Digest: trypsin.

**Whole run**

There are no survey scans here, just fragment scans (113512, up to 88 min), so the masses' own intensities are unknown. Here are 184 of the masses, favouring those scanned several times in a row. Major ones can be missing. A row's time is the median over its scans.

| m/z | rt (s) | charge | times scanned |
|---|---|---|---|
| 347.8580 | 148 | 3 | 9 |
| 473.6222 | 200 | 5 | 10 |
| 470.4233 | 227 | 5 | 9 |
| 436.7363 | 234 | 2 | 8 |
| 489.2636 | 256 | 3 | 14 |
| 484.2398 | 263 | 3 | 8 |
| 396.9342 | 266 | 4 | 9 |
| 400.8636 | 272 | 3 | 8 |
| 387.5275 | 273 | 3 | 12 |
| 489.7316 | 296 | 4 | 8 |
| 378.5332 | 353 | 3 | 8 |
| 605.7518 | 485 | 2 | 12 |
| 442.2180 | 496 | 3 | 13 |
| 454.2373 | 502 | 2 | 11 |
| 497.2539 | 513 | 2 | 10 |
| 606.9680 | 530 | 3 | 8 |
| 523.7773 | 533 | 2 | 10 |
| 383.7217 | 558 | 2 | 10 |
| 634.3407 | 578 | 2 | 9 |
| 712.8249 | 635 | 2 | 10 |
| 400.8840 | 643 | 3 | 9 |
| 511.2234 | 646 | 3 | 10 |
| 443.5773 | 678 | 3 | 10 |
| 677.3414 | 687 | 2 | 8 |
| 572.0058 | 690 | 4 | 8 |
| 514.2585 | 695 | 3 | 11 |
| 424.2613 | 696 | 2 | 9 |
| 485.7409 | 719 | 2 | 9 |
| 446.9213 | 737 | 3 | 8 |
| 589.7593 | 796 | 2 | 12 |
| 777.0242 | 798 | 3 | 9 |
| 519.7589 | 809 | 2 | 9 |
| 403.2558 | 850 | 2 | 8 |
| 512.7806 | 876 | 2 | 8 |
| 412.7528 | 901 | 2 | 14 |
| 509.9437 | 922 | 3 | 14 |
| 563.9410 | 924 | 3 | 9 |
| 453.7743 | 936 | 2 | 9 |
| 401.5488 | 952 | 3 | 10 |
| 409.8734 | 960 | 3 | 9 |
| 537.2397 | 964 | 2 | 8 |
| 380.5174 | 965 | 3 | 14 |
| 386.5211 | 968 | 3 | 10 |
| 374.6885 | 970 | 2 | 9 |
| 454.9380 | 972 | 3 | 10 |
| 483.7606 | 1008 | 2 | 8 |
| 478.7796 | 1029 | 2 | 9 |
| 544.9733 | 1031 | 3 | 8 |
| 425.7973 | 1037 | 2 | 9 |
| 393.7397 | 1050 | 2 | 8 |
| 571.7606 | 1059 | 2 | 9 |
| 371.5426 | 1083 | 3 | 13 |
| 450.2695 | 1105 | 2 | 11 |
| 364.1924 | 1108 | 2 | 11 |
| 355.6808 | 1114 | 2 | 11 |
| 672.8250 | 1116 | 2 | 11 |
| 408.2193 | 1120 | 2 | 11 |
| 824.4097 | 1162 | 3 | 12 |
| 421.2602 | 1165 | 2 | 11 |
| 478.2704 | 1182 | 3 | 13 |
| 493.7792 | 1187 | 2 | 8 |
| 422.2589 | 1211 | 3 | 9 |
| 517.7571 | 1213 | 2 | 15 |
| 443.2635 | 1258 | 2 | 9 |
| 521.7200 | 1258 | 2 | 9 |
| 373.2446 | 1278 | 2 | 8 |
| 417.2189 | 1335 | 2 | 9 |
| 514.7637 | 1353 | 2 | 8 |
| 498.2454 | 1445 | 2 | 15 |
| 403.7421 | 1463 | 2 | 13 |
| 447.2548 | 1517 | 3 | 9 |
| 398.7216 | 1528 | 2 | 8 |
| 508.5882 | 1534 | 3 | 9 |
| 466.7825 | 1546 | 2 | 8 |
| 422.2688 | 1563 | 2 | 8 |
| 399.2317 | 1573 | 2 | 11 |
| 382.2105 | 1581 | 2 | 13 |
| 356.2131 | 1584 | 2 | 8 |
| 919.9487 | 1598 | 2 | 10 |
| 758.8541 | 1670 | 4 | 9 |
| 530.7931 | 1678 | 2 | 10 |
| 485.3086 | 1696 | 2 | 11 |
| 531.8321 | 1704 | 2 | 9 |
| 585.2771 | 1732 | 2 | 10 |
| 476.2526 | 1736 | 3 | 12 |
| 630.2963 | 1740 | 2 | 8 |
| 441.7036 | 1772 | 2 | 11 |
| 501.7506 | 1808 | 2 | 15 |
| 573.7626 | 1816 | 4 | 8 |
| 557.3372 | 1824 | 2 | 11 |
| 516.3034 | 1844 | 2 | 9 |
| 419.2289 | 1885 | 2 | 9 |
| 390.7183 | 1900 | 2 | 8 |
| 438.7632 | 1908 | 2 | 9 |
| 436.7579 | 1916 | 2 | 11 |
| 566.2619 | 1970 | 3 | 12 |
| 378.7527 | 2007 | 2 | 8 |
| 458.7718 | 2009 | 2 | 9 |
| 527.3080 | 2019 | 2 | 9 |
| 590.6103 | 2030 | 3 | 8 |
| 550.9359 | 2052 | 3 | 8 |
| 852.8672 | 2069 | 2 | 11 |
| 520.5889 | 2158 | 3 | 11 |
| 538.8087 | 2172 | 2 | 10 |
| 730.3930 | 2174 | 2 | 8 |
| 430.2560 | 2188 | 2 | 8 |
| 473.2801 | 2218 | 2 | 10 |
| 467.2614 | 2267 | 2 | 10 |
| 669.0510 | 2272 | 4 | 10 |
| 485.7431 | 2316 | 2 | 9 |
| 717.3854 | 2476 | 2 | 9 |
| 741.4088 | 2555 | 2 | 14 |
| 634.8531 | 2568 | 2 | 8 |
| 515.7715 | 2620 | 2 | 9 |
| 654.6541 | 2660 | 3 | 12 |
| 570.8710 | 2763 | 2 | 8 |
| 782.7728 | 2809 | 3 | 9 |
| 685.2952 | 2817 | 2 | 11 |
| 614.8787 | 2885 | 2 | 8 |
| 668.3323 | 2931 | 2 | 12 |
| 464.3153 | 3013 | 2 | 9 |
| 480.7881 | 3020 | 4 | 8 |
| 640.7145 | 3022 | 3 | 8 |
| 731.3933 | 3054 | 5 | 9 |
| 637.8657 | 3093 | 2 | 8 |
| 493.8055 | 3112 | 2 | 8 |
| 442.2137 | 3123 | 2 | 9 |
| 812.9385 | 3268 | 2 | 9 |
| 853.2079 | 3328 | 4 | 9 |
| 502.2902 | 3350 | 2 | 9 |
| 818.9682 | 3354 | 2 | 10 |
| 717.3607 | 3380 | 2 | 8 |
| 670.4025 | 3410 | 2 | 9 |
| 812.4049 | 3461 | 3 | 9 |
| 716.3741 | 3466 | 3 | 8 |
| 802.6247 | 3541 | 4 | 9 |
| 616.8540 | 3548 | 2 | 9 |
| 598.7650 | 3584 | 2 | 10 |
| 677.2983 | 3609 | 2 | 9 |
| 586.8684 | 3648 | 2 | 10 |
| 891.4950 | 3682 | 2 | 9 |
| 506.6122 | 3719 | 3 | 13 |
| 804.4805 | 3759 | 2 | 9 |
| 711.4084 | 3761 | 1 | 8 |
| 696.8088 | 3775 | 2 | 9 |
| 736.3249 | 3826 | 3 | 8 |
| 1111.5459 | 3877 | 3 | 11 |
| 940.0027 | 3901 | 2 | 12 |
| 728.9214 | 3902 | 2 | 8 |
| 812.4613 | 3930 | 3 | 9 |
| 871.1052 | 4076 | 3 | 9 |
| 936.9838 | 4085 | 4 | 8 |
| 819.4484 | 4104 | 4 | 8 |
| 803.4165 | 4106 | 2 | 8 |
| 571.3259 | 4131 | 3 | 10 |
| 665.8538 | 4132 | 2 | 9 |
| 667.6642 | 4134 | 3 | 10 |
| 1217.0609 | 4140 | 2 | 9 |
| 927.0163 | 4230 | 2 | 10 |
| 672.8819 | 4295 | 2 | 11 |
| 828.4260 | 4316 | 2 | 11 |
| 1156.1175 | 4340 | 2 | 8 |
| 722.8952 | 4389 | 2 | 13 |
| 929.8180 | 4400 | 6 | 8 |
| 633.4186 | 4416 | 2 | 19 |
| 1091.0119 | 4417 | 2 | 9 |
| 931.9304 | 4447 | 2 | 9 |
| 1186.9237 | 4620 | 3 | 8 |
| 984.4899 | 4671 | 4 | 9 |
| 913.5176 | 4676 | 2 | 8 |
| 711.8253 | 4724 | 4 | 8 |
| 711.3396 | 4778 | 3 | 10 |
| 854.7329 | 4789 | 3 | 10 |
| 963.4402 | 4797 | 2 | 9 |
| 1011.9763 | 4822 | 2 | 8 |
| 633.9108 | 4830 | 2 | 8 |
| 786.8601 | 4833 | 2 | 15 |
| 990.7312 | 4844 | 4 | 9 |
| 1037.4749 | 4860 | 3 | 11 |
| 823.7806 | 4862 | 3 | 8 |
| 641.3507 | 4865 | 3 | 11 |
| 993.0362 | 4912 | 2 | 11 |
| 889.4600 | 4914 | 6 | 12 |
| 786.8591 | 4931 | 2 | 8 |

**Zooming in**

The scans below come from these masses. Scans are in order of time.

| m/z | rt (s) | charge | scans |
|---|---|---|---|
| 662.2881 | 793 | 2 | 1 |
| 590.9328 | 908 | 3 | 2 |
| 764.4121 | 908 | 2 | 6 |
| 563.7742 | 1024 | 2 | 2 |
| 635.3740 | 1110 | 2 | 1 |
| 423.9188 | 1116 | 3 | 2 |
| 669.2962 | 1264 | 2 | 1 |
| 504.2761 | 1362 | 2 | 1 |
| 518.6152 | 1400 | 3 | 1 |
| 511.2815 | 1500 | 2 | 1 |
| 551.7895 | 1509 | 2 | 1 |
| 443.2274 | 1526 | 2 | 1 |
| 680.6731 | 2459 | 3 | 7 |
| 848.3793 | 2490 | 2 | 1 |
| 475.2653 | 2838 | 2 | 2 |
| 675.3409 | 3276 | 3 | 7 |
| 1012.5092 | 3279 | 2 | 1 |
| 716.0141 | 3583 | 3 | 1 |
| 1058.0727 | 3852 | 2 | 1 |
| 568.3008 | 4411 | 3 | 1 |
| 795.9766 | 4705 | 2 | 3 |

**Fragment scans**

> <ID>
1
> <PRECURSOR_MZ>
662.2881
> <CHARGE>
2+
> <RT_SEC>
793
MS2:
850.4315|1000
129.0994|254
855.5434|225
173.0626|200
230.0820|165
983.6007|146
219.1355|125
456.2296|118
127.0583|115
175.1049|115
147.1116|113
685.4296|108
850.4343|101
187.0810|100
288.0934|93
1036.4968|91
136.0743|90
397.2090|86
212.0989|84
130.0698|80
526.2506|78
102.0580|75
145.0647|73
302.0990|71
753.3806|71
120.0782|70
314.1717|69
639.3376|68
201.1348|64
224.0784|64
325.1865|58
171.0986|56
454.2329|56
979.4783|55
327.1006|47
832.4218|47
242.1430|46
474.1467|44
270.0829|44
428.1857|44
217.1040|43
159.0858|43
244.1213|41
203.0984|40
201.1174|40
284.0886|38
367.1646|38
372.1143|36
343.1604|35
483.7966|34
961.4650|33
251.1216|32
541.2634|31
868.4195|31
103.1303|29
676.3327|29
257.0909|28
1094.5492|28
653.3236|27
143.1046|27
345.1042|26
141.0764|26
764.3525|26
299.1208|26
Proposed peptide: GDDGEPNLESYK
Est. probability: 0.99
Ion assignments: y1 = 147.1116, y3 = 397.2090, y4 = 526.2506, y5 = 639.3376, y6 = 753.3806, y7 = 850.4315, y8 = 979.4783, y9 = 1036.4968, b4 = 345.1042, b5 = 474.1467, y7-H2O = 832.4218, y8-H2O = 961.4650, int. DGE-H2O = 284.0886, int. DGE = 302.0990, int. PNL = 325.1865, int. EPNL = 454.2329, int. PNLES = 541.2634, immonium Y = 136.0743

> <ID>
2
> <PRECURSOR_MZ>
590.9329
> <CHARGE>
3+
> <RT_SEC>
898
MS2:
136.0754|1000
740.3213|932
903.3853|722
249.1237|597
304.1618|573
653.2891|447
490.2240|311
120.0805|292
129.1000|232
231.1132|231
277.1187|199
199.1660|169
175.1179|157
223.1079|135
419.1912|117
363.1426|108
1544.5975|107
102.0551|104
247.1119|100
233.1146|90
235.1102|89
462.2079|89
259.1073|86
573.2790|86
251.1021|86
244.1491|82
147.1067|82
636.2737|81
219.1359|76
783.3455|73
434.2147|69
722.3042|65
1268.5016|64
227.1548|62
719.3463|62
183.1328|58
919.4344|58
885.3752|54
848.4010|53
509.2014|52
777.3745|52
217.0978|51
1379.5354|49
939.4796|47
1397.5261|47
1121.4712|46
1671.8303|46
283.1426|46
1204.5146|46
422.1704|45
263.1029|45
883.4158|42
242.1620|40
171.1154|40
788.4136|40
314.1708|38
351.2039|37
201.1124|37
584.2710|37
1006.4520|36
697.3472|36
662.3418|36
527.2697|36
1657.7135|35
Proposed peptide: ILFEM[Oxidation]DNDDEETRK
Est. probability: 0.90
Ion assignments: y5 = 662.3418, y6 = 777.3745, y8 = 1006.4520, y9 = 1121.4712, y10 = 1268.5016, y11 = 1397.5261, y12 = 1544.5975, y13 = 1657.7135, y11-H2O = 1379.5354, immonium E = 102.0551, immonium F = 120.0805

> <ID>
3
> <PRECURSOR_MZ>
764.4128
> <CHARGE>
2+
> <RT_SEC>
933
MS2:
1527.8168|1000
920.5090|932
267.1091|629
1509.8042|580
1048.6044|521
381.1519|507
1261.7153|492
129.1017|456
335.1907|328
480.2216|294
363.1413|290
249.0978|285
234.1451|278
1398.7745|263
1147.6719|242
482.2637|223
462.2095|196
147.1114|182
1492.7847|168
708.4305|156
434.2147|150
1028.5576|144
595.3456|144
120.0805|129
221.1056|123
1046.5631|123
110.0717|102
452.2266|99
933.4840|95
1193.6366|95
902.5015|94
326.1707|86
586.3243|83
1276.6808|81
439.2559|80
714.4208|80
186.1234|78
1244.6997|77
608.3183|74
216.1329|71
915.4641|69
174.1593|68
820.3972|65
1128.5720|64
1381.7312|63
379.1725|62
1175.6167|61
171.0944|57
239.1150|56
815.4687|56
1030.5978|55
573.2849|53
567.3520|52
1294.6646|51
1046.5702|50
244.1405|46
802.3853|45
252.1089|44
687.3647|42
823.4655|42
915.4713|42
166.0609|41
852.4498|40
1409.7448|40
Proposed peptide: EHNVKPDILFTSK
Est. probability: 0.99
Ion assignments: y1 = 147.1114, y2 = 234.1451, y3 = 335.1907, y4 = 482.2637, y5 = 595.3456, y6 = 708.4305, y7 = 823.4655, y8 = 920.5090, y9 = 1048.6044, y10 = 1147.6719, y11 = 1261.7153, y12 = 1398.7745, b2 = 267.1091, b3 = 381.1519, b4 = 480.2216, b5 = 608.3183, b7 = 820.3972, b8 = 933.4840, b9 = 1046.5631, b10 = 1193.6366, y1-H2O = 129.1017, y2-H2O = 216.1329, y8-H2O = 902.5015, y9-H2O = 1030.5978, y11-NH3 = 1244.6997, b2-H2O = 249.0978, b3-H2O = 363.1413, b4-H2O = 462.2095, b6-H2O = 687.3647, b7-H2O = 802.3853, b8-H2O = 915.4713, b9-H2O = 1028.5576, b10-H2O = 1175.6167, b11-H2O = 1276.6808, a2 = 239.1150, a4 = 452.2266, precursor = 1527.8168, int. HN = 252.1089, int. PDI = 326.1707, int. PDIL = 439.2559, int. PDILF = 586.3243, immonium H = 110.0717, immonium F = 120.0805

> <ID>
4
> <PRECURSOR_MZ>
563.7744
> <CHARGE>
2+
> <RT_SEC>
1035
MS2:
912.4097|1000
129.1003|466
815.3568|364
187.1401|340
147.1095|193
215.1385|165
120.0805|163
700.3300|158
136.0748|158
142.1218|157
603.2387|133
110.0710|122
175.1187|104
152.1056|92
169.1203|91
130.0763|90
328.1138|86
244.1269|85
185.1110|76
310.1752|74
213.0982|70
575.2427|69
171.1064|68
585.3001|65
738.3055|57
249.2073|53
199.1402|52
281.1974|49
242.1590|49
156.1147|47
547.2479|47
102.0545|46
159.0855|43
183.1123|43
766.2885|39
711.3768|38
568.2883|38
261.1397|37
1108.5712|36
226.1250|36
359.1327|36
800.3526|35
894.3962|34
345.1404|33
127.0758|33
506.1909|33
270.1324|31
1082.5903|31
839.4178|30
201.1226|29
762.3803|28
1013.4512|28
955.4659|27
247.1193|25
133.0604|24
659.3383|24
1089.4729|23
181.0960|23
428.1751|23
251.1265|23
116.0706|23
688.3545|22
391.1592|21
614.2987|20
Proposed peptide: LTPDDQFYK
Est. probability: 0.99
Ion assignments: y2 = 310.1752, y4 = 585.3001, y5 = 700.3300, y6 = 815.3568, y7 = 912.4097, y8 = 1013.4512, b2 = 215.1385, y1-H2O = 129.1003, y7-H2O = 894.3962, b7-NH3 = 800.3526, int. PDD = 328.1138, int. DQF = 391.1592, int. DDQF = 506.1909, int. PDDQF = 603.2387, immonium F = 120.0805, immonium Y = 136.0748

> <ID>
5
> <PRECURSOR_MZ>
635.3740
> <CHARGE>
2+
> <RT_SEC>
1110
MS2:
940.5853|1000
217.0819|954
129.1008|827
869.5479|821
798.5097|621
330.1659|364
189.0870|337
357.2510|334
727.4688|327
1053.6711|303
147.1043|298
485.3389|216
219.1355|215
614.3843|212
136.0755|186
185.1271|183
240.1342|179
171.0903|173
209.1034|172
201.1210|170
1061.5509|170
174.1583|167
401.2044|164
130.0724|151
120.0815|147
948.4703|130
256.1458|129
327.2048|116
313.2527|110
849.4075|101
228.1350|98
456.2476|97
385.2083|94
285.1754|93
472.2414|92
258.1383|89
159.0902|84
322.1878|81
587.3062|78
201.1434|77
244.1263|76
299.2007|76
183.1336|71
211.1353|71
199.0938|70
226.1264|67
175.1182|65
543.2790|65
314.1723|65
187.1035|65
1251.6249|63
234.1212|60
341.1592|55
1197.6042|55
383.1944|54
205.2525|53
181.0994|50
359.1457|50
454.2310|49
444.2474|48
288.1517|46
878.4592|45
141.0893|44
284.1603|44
Proposed peptide: SEIAAAIEKPLK
Est. probability: 0.99
Ion assignments: y3 = 357.2510, y5 = 614.3843, y6 = 727.4688, y7 = 798.5097, y8 = 869.5479, y9 = 940.5853, y10 = 1053.6711, b2 = 217.0819, b3 = 330.1659, b4 = 401.2044, b5 = 472.2414, b6 = 543.2790, b4-H2O = 383.1944, b5-H2O = 454.2310, a2 = 189.0870, a5 = 444.2474, int. IA = 185.1271, int. EIA = 314.1723, int. IAAA = 327.2048, int. EIAA = 385.2083

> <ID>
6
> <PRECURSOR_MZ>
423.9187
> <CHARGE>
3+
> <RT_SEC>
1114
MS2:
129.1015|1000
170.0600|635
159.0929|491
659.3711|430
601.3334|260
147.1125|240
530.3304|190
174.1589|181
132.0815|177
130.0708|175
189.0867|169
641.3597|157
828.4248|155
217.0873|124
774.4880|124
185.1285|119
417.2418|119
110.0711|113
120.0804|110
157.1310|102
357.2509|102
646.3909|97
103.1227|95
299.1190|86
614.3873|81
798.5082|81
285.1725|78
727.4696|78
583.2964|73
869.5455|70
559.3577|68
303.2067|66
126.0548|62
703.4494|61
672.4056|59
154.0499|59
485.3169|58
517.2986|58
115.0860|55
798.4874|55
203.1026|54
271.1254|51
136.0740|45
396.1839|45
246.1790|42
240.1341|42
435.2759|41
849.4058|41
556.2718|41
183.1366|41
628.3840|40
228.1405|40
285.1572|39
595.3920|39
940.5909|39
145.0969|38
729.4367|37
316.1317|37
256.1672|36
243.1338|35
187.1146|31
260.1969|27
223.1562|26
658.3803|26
The same neutral mass as scan 5, in a different charge state and at about the same time. Recurring here: scan 5's y3, y5, y6, y7, y8 and y9.
Proposed peptide: SEIAAAIEKPLK
Est. probability: 0.90
Ion assignments: y1 = 147.1125, y2 = 260.1969, y3 = 357.2509, y5 = 614.3873, y6 = 727.4696, y7 = 798.5082, y8 = 869.5455, y8++ = 435.2759, y9 = 940.5909, y1-H2O = 129.1015, a2 = 189.0867

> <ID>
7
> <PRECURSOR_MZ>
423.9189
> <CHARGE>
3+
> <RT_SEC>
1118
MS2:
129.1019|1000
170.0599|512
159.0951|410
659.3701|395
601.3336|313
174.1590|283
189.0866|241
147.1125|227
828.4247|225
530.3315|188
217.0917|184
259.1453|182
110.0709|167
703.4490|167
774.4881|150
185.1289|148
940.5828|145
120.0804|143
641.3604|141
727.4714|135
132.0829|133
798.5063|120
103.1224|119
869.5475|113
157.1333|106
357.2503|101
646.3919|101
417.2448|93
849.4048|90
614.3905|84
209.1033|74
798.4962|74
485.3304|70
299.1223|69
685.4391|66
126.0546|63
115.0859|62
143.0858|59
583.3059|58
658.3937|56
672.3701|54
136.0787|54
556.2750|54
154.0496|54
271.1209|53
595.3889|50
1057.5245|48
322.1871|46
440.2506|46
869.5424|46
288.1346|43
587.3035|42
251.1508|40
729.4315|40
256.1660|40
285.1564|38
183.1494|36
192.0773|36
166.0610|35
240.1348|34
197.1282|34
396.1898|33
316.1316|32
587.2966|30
Same precursor as scan 6 and at about the same time. The peaks in common include that scan's y1, y3, y5, y6, y7, y8 and y9.
Proposed peptide: SEIAAAIEKPLK
Est. probability: 0.90
Ion assignments: y1 = 147.1125, y3 = 357.2503, y5 = 614.3905, y6 = 727.4714, y7 = 798.5063, y8 = 869.5475, y9 = 940.5828, y1-H2O = 129.1019, a2 = 189.0866

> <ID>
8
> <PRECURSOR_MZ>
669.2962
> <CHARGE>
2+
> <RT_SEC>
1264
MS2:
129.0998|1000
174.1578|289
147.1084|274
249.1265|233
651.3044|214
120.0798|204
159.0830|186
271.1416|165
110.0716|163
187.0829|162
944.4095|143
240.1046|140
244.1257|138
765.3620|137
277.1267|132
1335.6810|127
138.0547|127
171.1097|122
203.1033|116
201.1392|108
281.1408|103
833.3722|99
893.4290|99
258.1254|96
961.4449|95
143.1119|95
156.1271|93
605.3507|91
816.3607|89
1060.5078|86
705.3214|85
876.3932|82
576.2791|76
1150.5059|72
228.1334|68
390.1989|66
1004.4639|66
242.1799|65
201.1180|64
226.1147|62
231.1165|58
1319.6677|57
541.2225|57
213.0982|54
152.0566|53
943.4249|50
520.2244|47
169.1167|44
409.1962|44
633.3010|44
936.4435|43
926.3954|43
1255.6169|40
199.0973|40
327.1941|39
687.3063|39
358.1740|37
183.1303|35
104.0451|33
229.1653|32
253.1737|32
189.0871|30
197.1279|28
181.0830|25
Proposed peptide: GEEQQLDQMMK via the M+1 peak
Est. probability: 0.80
Runners-up: something unlisted [0.20]
Ion assignments: y3 = 409.1962, y6 = 765.3620, y7 = 893.4290, y9 = 1150.5059, y4-NH3 = 520.2244, y7-NH3 = 876.3932, y8-NH3 = 1004.4639

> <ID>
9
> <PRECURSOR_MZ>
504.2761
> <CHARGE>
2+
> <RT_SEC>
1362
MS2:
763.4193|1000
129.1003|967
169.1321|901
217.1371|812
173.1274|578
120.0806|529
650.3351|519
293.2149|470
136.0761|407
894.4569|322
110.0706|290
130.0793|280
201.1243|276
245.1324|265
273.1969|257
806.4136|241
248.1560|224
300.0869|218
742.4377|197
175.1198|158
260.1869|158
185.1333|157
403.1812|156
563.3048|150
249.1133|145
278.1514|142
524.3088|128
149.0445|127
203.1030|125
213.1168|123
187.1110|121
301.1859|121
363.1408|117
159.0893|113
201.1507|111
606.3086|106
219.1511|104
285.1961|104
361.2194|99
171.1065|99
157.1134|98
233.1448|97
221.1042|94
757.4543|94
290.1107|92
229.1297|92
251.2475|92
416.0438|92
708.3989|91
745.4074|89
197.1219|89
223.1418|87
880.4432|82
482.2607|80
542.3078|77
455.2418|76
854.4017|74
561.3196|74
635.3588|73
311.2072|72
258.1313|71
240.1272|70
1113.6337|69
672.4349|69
Proposed peptide: LMLSSDITK
Est. probability: 0.99
Ion assignments: y2 = 248.1560, y5 = 563.3048, y6 = 650.3351, y7 = 763.4193, y8 = 894.4569, b2 = 245.1324, y7-H2O = 745.4074, a2 = 217.1371, int. LSSD = 403.1812

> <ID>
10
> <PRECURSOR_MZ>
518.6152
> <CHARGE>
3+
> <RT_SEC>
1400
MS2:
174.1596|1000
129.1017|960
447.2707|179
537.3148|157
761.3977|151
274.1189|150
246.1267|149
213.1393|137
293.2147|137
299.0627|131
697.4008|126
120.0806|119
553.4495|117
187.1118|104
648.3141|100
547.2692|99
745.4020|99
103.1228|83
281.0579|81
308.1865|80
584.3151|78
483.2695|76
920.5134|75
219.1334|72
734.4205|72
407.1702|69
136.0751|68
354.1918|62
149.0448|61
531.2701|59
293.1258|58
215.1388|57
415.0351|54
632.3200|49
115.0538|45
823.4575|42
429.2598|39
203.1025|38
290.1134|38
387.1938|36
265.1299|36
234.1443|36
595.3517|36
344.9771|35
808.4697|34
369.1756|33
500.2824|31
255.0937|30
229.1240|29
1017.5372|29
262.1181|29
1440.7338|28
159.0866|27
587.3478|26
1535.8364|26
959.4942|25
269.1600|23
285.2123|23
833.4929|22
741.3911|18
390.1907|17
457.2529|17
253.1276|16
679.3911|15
Proposed peptide: [Delta:H(2)C(2)]-EHNVKPDILFTSK
Est. probability: 0.35
Runners-up: something unlisted [0.65]
Ion assignments: y2 = 234.1443, y5 = 595.3517, y7 = 823.4575, y8 = 920.5134, b2 = 293.1258, b3 = 407.1702, b8 = 959.4942, y1-H2O = 129.1017, a2 = 265.1299, immonium F = 120.0806

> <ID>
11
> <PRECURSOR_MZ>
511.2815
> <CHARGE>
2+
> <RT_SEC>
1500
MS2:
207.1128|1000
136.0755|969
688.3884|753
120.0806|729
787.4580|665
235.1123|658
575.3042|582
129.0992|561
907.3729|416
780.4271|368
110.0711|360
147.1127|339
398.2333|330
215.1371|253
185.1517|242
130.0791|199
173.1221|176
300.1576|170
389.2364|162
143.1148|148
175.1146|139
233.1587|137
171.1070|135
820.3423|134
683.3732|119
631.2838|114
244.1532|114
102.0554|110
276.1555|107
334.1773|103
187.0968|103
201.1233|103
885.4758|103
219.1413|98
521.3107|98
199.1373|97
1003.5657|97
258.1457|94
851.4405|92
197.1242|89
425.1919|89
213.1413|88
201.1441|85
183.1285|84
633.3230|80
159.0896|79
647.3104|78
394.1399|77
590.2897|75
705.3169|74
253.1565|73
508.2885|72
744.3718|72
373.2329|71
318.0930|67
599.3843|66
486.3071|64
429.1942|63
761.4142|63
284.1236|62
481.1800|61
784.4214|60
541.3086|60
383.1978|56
Proposed peptide: AYVIGELEK
Est. probability: 0.99
Ion assignments: y1 = 147.1127, y2 = 276.1555, y3 = 389.2364, y5 = 575.3042, y6 = 688.3884, y7 = 787.4580, b3 = 334.1773, b6 = 633.3230, y2-H2O = 258.1457, a2 = 207.1128, int. IGE = 300.1576, immonium E = 102.0554, immonium Y = 136.0755

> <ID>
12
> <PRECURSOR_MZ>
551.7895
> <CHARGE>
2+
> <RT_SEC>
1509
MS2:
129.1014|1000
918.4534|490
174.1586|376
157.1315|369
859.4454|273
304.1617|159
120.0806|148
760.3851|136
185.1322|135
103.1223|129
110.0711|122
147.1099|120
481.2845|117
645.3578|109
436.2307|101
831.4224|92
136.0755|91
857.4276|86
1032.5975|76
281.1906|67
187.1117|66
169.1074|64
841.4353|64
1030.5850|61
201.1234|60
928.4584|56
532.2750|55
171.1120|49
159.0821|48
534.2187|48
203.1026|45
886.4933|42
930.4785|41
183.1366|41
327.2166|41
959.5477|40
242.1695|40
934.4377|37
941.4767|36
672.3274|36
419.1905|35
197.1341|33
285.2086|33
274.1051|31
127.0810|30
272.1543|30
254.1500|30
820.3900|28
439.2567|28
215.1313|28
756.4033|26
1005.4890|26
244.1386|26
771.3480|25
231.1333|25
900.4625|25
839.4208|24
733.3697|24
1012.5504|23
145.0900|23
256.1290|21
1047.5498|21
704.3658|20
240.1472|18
Proposed peptide: AISADLIDER
Est. probability: 0.99
Ion assignments: y2 = 304.1617, y3 = 419.1905, y4 = 532.2750, y5 = 645.3578, y6 = 760.3851, y7 = 831.4224, y8 = 918.4534, b9 = 928.4584, b3-H2O = 254.1500, a2 = 157.1315, int. SAD = 274.1051

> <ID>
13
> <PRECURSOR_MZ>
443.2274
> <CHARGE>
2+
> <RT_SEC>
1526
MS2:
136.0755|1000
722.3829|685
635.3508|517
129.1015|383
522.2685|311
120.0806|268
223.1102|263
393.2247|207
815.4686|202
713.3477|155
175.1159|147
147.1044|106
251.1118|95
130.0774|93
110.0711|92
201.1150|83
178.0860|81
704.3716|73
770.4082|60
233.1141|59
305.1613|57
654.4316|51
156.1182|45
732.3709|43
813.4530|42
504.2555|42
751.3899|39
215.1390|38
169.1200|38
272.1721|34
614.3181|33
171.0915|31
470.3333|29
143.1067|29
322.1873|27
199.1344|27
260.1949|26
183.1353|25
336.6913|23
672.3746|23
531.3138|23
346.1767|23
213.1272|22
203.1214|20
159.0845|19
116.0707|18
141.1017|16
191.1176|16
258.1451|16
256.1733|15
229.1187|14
Proposed peptide: YSLEAFR
Est. probability: 0.99
Ion assignments: y2 = 322.1873, y3 = 393.2247, y4 = 522.2685, y5 = 635.3508, y6 = 722.3829, y2-NH3 = 305.1613, y4-H2O = 504.2555, y6-H2O = 704.3716, b3-H2O = 346.1767, a2 = 223.1102, immonium F = 120.0806, immonium Y = 136.0755

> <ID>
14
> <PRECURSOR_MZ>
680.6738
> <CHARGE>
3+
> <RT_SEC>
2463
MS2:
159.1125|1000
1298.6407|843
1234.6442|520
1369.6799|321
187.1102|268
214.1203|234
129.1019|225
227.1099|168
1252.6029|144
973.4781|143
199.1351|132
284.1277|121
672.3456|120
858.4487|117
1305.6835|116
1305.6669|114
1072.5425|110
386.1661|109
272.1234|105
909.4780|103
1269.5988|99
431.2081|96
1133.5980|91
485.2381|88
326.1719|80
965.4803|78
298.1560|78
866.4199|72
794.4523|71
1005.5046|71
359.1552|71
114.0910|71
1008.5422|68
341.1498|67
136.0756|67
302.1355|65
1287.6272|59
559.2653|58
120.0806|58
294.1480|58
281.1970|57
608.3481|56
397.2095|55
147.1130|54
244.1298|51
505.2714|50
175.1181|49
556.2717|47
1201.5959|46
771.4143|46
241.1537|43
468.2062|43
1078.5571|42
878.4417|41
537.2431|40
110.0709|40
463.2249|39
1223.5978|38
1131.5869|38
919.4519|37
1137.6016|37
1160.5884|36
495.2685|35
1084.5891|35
Proposed peptide: SVDGVNVAPEVDSVLQHM[Oxidation]K
Est. probability: 0.99
Ion assignments: y1 = 147.1130, y2 = 294.1480, y3 = 431.2081, y4 = 559.2653, y5 = 672.3456, y6 = 771.4143, y7 = 858.4487, y8 = 973.4781, y9 = 1072.5425, y10 = 1201.5959, y11 = 1298.6407, y12 = 1369.6799, b2 = 187.1102, b3 = 302.1355, b4 = 359.1552, b13 = 1269.5988, y1-H2O = 129.1019, y4-CH4SO = 495.2685, y5-CH4SO = 608.3481, y7-CH4SO = 794.4523, y8-CH4SO = 909.4780, y9-CH4SO = 1008.5422, y11-CH4SO = 1234.6442, y12-CH4SO = 1305.6835, b3-H2O = 284.1277, b4-H2O = 341.1498, a2 = 159.1125, int. VN = 214.1203, int. VDG = 272.1234, int. PEV = 326.1719, int. DGVN = 386.1661, int. VAPE = 397.2095, immonium H = 110.0709

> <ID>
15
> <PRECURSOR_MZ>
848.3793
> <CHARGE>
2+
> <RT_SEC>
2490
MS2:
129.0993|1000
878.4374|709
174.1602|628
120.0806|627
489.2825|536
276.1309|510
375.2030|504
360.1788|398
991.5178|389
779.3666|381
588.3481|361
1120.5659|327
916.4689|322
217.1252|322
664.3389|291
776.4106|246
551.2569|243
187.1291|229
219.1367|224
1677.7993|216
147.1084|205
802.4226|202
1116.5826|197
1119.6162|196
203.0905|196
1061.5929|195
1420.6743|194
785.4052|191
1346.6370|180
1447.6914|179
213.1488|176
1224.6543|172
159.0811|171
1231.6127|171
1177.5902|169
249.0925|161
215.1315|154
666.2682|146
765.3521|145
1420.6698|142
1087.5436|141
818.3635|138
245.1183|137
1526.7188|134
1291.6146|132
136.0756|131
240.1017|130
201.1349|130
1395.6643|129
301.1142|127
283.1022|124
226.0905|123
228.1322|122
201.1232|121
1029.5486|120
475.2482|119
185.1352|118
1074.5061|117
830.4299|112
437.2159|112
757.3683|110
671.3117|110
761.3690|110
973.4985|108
Proposed peptide: M[Oxidation]TTDDSINWQELAR
Est. probability: 0.90
Ion assignments: y6 = 802.4226, y7 = 916.4689, y8 = 1029.5486, y9 = 1116.5826, y10 = 1231.6127, y11 = 1346.6370, y12 = 1447.6914, b2 = 249.0925, y6-NH3 = 785.4052

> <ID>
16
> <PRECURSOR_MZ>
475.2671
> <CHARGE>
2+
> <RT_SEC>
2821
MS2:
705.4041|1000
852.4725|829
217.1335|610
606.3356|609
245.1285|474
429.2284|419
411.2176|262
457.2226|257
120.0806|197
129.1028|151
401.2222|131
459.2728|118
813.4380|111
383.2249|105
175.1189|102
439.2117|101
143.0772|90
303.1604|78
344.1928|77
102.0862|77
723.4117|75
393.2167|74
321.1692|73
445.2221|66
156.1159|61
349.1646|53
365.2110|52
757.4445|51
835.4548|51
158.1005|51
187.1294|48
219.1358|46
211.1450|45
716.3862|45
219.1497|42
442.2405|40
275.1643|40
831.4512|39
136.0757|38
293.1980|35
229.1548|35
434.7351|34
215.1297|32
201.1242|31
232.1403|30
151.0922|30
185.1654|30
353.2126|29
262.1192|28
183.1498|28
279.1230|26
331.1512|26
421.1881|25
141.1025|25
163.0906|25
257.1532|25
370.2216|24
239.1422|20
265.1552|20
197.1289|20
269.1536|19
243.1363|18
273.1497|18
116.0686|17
Proposed peptide: PFVFNLGR
Est. probability: 0.99
Ion assignments: y1 = 175.1189, y2 = 232.1403, y5 = 606.3356, y6 = 705.4041, y7 = 852.4725, b2 = 245.1285, b3 = 344.1928, y4-NH3 = 442.2405, a2 = 217.1335, int. FN = 262.1192, immonium F = 120.0806

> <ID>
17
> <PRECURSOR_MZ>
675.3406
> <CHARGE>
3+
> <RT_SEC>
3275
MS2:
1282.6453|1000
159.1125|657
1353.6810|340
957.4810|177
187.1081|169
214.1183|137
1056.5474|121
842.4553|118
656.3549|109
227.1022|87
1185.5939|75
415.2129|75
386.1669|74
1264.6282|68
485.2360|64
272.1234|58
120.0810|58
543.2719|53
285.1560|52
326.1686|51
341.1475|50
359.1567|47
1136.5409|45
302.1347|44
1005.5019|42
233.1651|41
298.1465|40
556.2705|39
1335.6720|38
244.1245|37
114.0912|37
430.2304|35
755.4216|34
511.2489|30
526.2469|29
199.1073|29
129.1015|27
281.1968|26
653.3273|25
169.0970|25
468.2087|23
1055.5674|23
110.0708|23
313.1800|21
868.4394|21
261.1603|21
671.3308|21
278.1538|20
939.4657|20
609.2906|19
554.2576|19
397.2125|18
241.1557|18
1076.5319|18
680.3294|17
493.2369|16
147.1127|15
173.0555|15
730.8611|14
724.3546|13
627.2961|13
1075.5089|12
Relative to scan 14, this peptide measures about 16.00 Da lighter. Shared peaks include scan 14's b2, b3, b4 and y1. Shifted by that mass: scan 14's y2 to 278.1538, y3 to 415.2129, y4 to 543.2719, y5 to 656.3549, y6 to 755.4216.
Proposed peptide: SVDGVNVAPEVDSVLQHMK
Est. probability: 0.99
Ion assignments: y1 = 147.1127, y2 = 278.1538, y3 = 415.2129, y4 = 543.2719, y5 = 656.3549, y6 = 755.4216, y7 = 842.4553, y8 = 957.4810, y9 = 1056.5474, y10 = 1185.5939, y11 = 1282.6453, y12 = 1353.6810, b2 = 187.1081, b3 = 302.1347, b4 = 359.1567, b7 = 671.3308, b18++ = 939.4657, y1-H2O = 129.1015, y4-NH3 = 526.2469, y11-H2O = 1264.6282, y12-H2O = 1335.6720, b2-H2O = 169.0970, b4-H2O = 341.1475, b6-H2O = 554.2576, b7-H2O = 653.3273, b8-H2O = 724.3546, a2 = 159.1125, int. DG = 173.0555, int. PE-CO = 199.1073, int. VN = 214.1183, int. PE = 227.1022, int. VDG = 272.1234, int. NVA = 285.1560, int. PEV = 326.1686, int. DGVN = 386.1669, int. PEVDSV = 627.2961, immonium H = 110.0708

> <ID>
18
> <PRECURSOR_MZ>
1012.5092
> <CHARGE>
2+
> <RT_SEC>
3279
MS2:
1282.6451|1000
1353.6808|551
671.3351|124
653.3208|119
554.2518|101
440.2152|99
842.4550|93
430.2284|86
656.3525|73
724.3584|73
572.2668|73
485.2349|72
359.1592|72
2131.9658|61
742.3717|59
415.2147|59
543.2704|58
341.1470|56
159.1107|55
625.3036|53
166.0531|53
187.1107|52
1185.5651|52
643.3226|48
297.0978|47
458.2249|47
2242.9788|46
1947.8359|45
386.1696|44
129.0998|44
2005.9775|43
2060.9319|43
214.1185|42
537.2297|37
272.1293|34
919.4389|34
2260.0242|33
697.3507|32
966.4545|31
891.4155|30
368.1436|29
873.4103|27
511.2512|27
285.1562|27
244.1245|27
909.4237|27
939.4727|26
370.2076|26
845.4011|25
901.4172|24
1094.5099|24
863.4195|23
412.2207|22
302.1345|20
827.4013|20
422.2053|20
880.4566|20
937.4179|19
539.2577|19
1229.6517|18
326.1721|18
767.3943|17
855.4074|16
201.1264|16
Same neutral mass as scan 17, in a different charge state and at about the same time. Recurring here: that scan's b4, b7, y3, y4, y5, y7, y11 and y12.
Proposed peptide: SVDGVNVAPEVDSVLQHMK
Est. probability: 0.99
Ion assignments: y3 = 415.2147, y4 = 543.2704, y5 = 656.3525, y7 = 842.4550, y11 = 1282.6451, y12 = 1353.6808, b3 = 302.1345, b4 = 359.1592, b5 = 458.2249, b6 = 572.2668, b7 = 671.3351, b8 = 742.3717, b4-H2O = 341.1470, b5-H2O = 440.2152, b6-H2O = 554.2518, b7-H2O = 653.3208, b8-H2O = 724.3584, a2 = 159.1107, a5 = 430.2284, int. VN = 214.1185, int. NVA = 285.1562, int. PEV = 326.1721, int. GVNV = 370.2076, int. DGVN = 386.1696

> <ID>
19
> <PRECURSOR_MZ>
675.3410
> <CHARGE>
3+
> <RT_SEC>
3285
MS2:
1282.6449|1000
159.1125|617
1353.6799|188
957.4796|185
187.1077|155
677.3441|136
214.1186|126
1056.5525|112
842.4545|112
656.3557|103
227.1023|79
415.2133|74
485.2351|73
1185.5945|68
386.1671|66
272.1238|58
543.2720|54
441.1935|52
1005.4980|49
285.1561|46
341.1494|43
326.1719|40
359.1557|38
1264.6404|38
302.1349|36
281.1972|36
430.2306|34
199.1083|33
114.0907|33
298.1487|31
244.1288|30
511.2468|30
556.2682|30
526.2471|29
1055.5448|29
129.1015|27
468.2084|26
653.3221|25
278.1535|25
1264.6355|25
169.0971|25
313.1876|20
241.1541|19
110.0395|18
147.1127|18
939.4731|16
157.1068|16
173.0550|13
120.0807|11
Same precursor as scan 17 and at about the same time. Recurring here: that scan's y4, y5, y7, y8, y9, y10, y11 and y12.
Proposed peptide: SVDGVNVAPEVDSVLQHMK
Est. probability: 0.99
Ion assignments: y1 = 147.1127, y2 = 278.1535, y3 = 415.2133, y4 = 543.2720, y5 = 656.3557, y7 = 842.4545, y8 = 957.4796, y9 = 1056.5525, y10 = 1185.5945, y11 = 1282.6449, y12 = 1353.6799, y12++ = 677.3441, b2 = 187.1077, b3 = 302.1349, b4 = 359.1557, y1-H2O = 129.1015, y4-NH3 = 526.2471, y11-H2O = 1264.6355, b2-H2O = 169.0971, b4-H2O = 341.1494, b7-H2O = 653.3221, a2 = 159.1125, int. DG = 173.0550, int. PE-CO = 199.1083, int. VN = 214.1186, int. PE = 227.1023, int. VDG = 272.1238, int. NVA = 285.1561, int. VNV = 313.1876, int. PEV = 326.1719, int. DGVN = 386.1671

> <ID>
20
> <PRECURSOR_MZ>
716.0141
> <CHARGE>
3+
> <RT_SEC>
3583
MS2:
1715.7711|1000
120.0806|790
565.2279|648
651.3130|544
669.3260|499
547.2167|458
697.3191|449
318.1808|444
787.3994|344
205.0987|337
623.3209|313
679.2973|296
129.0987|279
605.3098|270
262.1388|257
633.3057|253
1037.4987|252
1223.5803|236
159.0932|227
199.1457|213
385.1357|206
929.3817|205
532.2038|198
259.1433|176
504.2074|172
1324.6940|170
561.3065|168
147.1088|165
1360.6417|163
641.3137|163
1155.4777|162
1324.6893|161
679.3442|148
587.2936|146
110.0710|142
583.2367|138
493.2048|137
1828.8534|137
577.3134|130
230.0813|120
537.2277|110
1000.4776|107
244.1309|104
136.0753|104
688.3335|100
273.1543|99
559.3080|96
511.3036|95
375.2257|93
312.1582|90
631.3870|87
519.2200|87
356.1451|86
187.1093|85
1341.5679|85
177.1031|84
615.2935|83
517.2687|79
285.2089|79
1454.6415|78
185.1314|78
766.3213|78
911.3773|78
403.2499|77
Proposed peptide: FGLIPEEHWSYPEWIDK
Est. probability: 0.99
Ion assignments: y2 = 262.1388, y3 = 375.2257, y4 = 561.3065, y6 = 787.3994, y8 = 1037.4987, y9 = 1223.5803, y10 = 1360.6417, y13 = 1715.7711, y14 = 1828.8534, b2 = 205.0987, b3 = 318.1808, b16++ = 1000.4776, y2-H2O = 244.1309, a2 = 177.1031, int. PEE = 356.1451, int. PEEH = 493.2048, int. PEEHWS = 766.3213, immonium H = 110.0710, immonium F = 120.0806, immonium Y = 136.0753, immonium W = 159.0932

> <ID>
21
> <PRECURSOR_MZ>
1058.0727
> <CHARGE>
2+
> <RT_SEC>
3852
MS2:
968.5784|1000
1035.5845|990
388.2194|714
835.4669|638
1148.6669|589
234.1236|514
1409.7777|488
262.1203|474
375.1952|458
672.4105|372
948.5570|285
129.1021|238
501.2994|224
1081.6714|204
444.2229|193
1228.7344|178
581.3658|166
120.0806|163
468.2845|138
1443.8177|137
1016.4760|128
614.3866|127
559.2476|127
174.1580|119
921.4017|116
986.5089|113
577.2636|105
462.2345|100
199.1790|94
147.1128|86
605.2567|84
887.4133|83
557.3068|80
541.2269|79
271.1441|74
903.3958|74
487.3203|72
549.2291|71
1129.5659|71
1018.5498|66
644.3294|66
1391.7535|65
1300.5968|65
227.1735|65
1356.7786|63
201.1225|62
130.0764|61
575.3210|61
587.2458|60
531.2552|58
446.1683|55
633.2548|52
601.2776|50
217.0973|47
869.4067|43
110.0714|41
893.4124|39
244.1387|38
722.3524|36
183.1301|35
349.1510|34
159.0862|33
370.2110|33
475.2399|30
Proposed peptide: LLSGDDASQFIPASVILPGSK
Est. probability: 0.99
Ion assignments: y1 = 147.1128, y4 = 388.2194, y5 = 501.2994, y6 = 614.3866, y10 = 968.5784, y11 = 1081.6714, y12 = 1228.7344, y13 = 1356.7786, y14 = 1443.8177, b2 = 227.1735, b6 = 601.2776, b9 = 887.4133, y1-H2O = 129.1021, y4-H2O = 370.2110, b9-H2O = 869.4067, b10-H2O = 1016.4760, b11-H2O = 1129.5659, a2 = 199.1790, int. PASVI = 468.2845, int. PASVIL = 581.3658, immonium F = 120.0806

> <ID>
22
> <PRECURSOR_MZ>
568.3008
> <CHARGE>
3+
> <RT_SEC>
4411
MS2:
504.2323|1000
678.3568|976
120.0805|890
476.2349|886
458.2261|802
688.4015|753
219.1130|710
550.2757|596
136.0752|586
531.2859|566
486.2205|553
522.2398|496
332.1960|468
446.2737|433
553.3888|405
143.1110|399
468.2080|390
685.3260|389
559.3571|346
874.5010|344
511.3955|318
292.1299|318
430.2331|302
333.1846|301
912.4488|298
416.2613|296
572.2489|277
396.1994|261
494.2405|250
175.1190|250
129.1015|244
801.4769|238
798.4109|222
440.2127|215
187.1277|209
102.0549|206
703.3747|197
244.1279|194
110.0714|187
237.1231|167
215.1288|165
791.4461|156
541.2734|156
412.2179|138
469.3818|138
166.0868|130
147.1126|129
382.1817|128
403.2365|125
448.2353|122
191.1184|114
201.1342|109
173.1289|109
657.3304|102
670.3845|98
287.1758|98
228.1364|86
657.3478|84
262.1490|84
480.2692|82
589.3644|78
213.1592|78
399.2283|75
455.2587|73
Proposed peptide: ADTHFLLNIFDQLR
Est. probability: 0.99
Ion assignments: y1 = 175.1190, y3 = 416.2613, y4 = 531.2859, y5 = 678.3568, y6 = 791.4461, b5 = 572.2489, b6 = 685.3260, b7 = 798.4109, b8 = 912.4488, y3-NH3 = 399.2283, a6 = 657.3304, immonium H = 110.0714, immonium F = 120.0805
Looks chimeric with: GLGTDEDTLIEILASR (3+), giving b3 = 228.1364, y2 = 262.1490, y4 = 446.2737, y5 = 559.3571, y6 = 688.4015, y7 = 801.4769

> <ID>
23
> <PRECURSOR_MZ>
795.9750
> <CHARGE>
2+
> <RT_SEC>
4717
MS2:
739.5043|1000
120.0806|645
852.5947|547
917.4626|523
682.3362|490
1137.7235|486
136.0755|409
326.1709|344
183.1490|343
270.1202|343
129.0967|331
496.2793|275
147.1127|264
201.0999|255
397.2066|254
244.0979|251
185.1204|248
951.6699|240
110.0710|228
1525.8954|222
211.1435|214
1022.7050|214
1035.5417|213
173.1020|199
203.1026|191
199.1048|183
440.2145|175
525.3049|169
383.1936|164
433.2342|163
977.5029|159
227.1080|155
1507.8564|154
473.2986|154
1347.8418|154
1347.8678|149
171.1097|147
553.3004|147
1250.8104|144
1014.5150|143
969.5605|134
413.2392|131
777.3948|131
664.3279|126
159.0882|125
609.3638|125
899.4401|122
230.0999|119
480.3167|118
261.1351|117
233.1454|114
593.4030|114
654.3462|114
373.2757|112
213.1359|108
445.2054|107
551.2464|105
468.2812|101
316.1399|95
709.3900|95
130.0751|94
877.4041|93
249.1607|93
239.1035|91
Proposed peptide: NEPLDAVIPIGVLIK
Est. probability: 0.99
Ion assignments: y1 = 147.1127, y3 = 373.2757, y7 = 739.5043, y8 = 852.5947, y9 = 951.6699, y10 = 1022.7050, y11 = 1137.7235, y12 = 1250.8104, y13 = 1347.8678, b5-H2O = 551.2464, int. PLD = 326.1709, int. PLDA = 397.2066, int. PIGVL = 480.3167, int. PLDAV = 496.2793, int. PIGVLI = 593.4030, int. PLDAVI = 609.3638

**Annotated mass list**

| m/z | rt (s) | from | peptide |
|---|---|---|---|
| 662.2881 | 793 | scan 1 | GDDGEPNLESYK |
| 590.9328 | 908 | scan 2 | ILFEM[Oxidation]DNDDEETRK |
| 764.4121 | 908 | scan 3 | EHNVKPDILFTSK |
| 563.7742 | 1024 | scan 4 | LTPDDQFYK |
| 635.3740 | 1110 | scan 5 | SEIAAAIEKPLK |
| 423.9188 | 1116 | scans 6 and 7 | SEIAAAIEKPLK |
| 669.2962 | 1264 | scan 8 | GEEQQLDQMMK via the M+1 peak (uncertain) |
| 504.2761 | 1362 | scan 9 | LMLSSDITK |
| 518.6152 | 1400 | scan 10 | [Delta:H(2)C(2)]-EHNVKPDILFTSK (only a guess) |
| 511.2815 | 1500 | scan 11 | AYVIGELEK |
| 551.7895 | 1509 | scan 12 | AISADLIDER |
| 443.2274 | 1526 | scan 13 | YSLEAFR |
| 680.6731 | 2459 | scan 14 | SVDGVNVAPEVDSVLQHM[Oxidation]K |
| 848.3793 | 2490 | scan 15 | M[Oxidation]TTDDSINWQELAR |
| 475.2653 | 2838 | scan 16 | PFVFNLGR |
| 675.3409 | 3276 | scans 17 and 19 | SVDGVNVAPEVDSVLQHMK |
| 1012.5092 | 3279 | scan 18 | SVDGVNVAPEVDSVLQHMK |
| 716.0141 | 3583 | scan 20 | FGLIPEEHWSYPEWIDK |
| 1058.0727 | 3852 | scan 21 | LLSGDDASQFIPASVILPGSK |
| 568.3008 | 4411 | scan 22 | ADTHFLLNIFDQLR |
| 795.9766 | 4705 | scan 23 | NEPLDAVIPIGVLIK |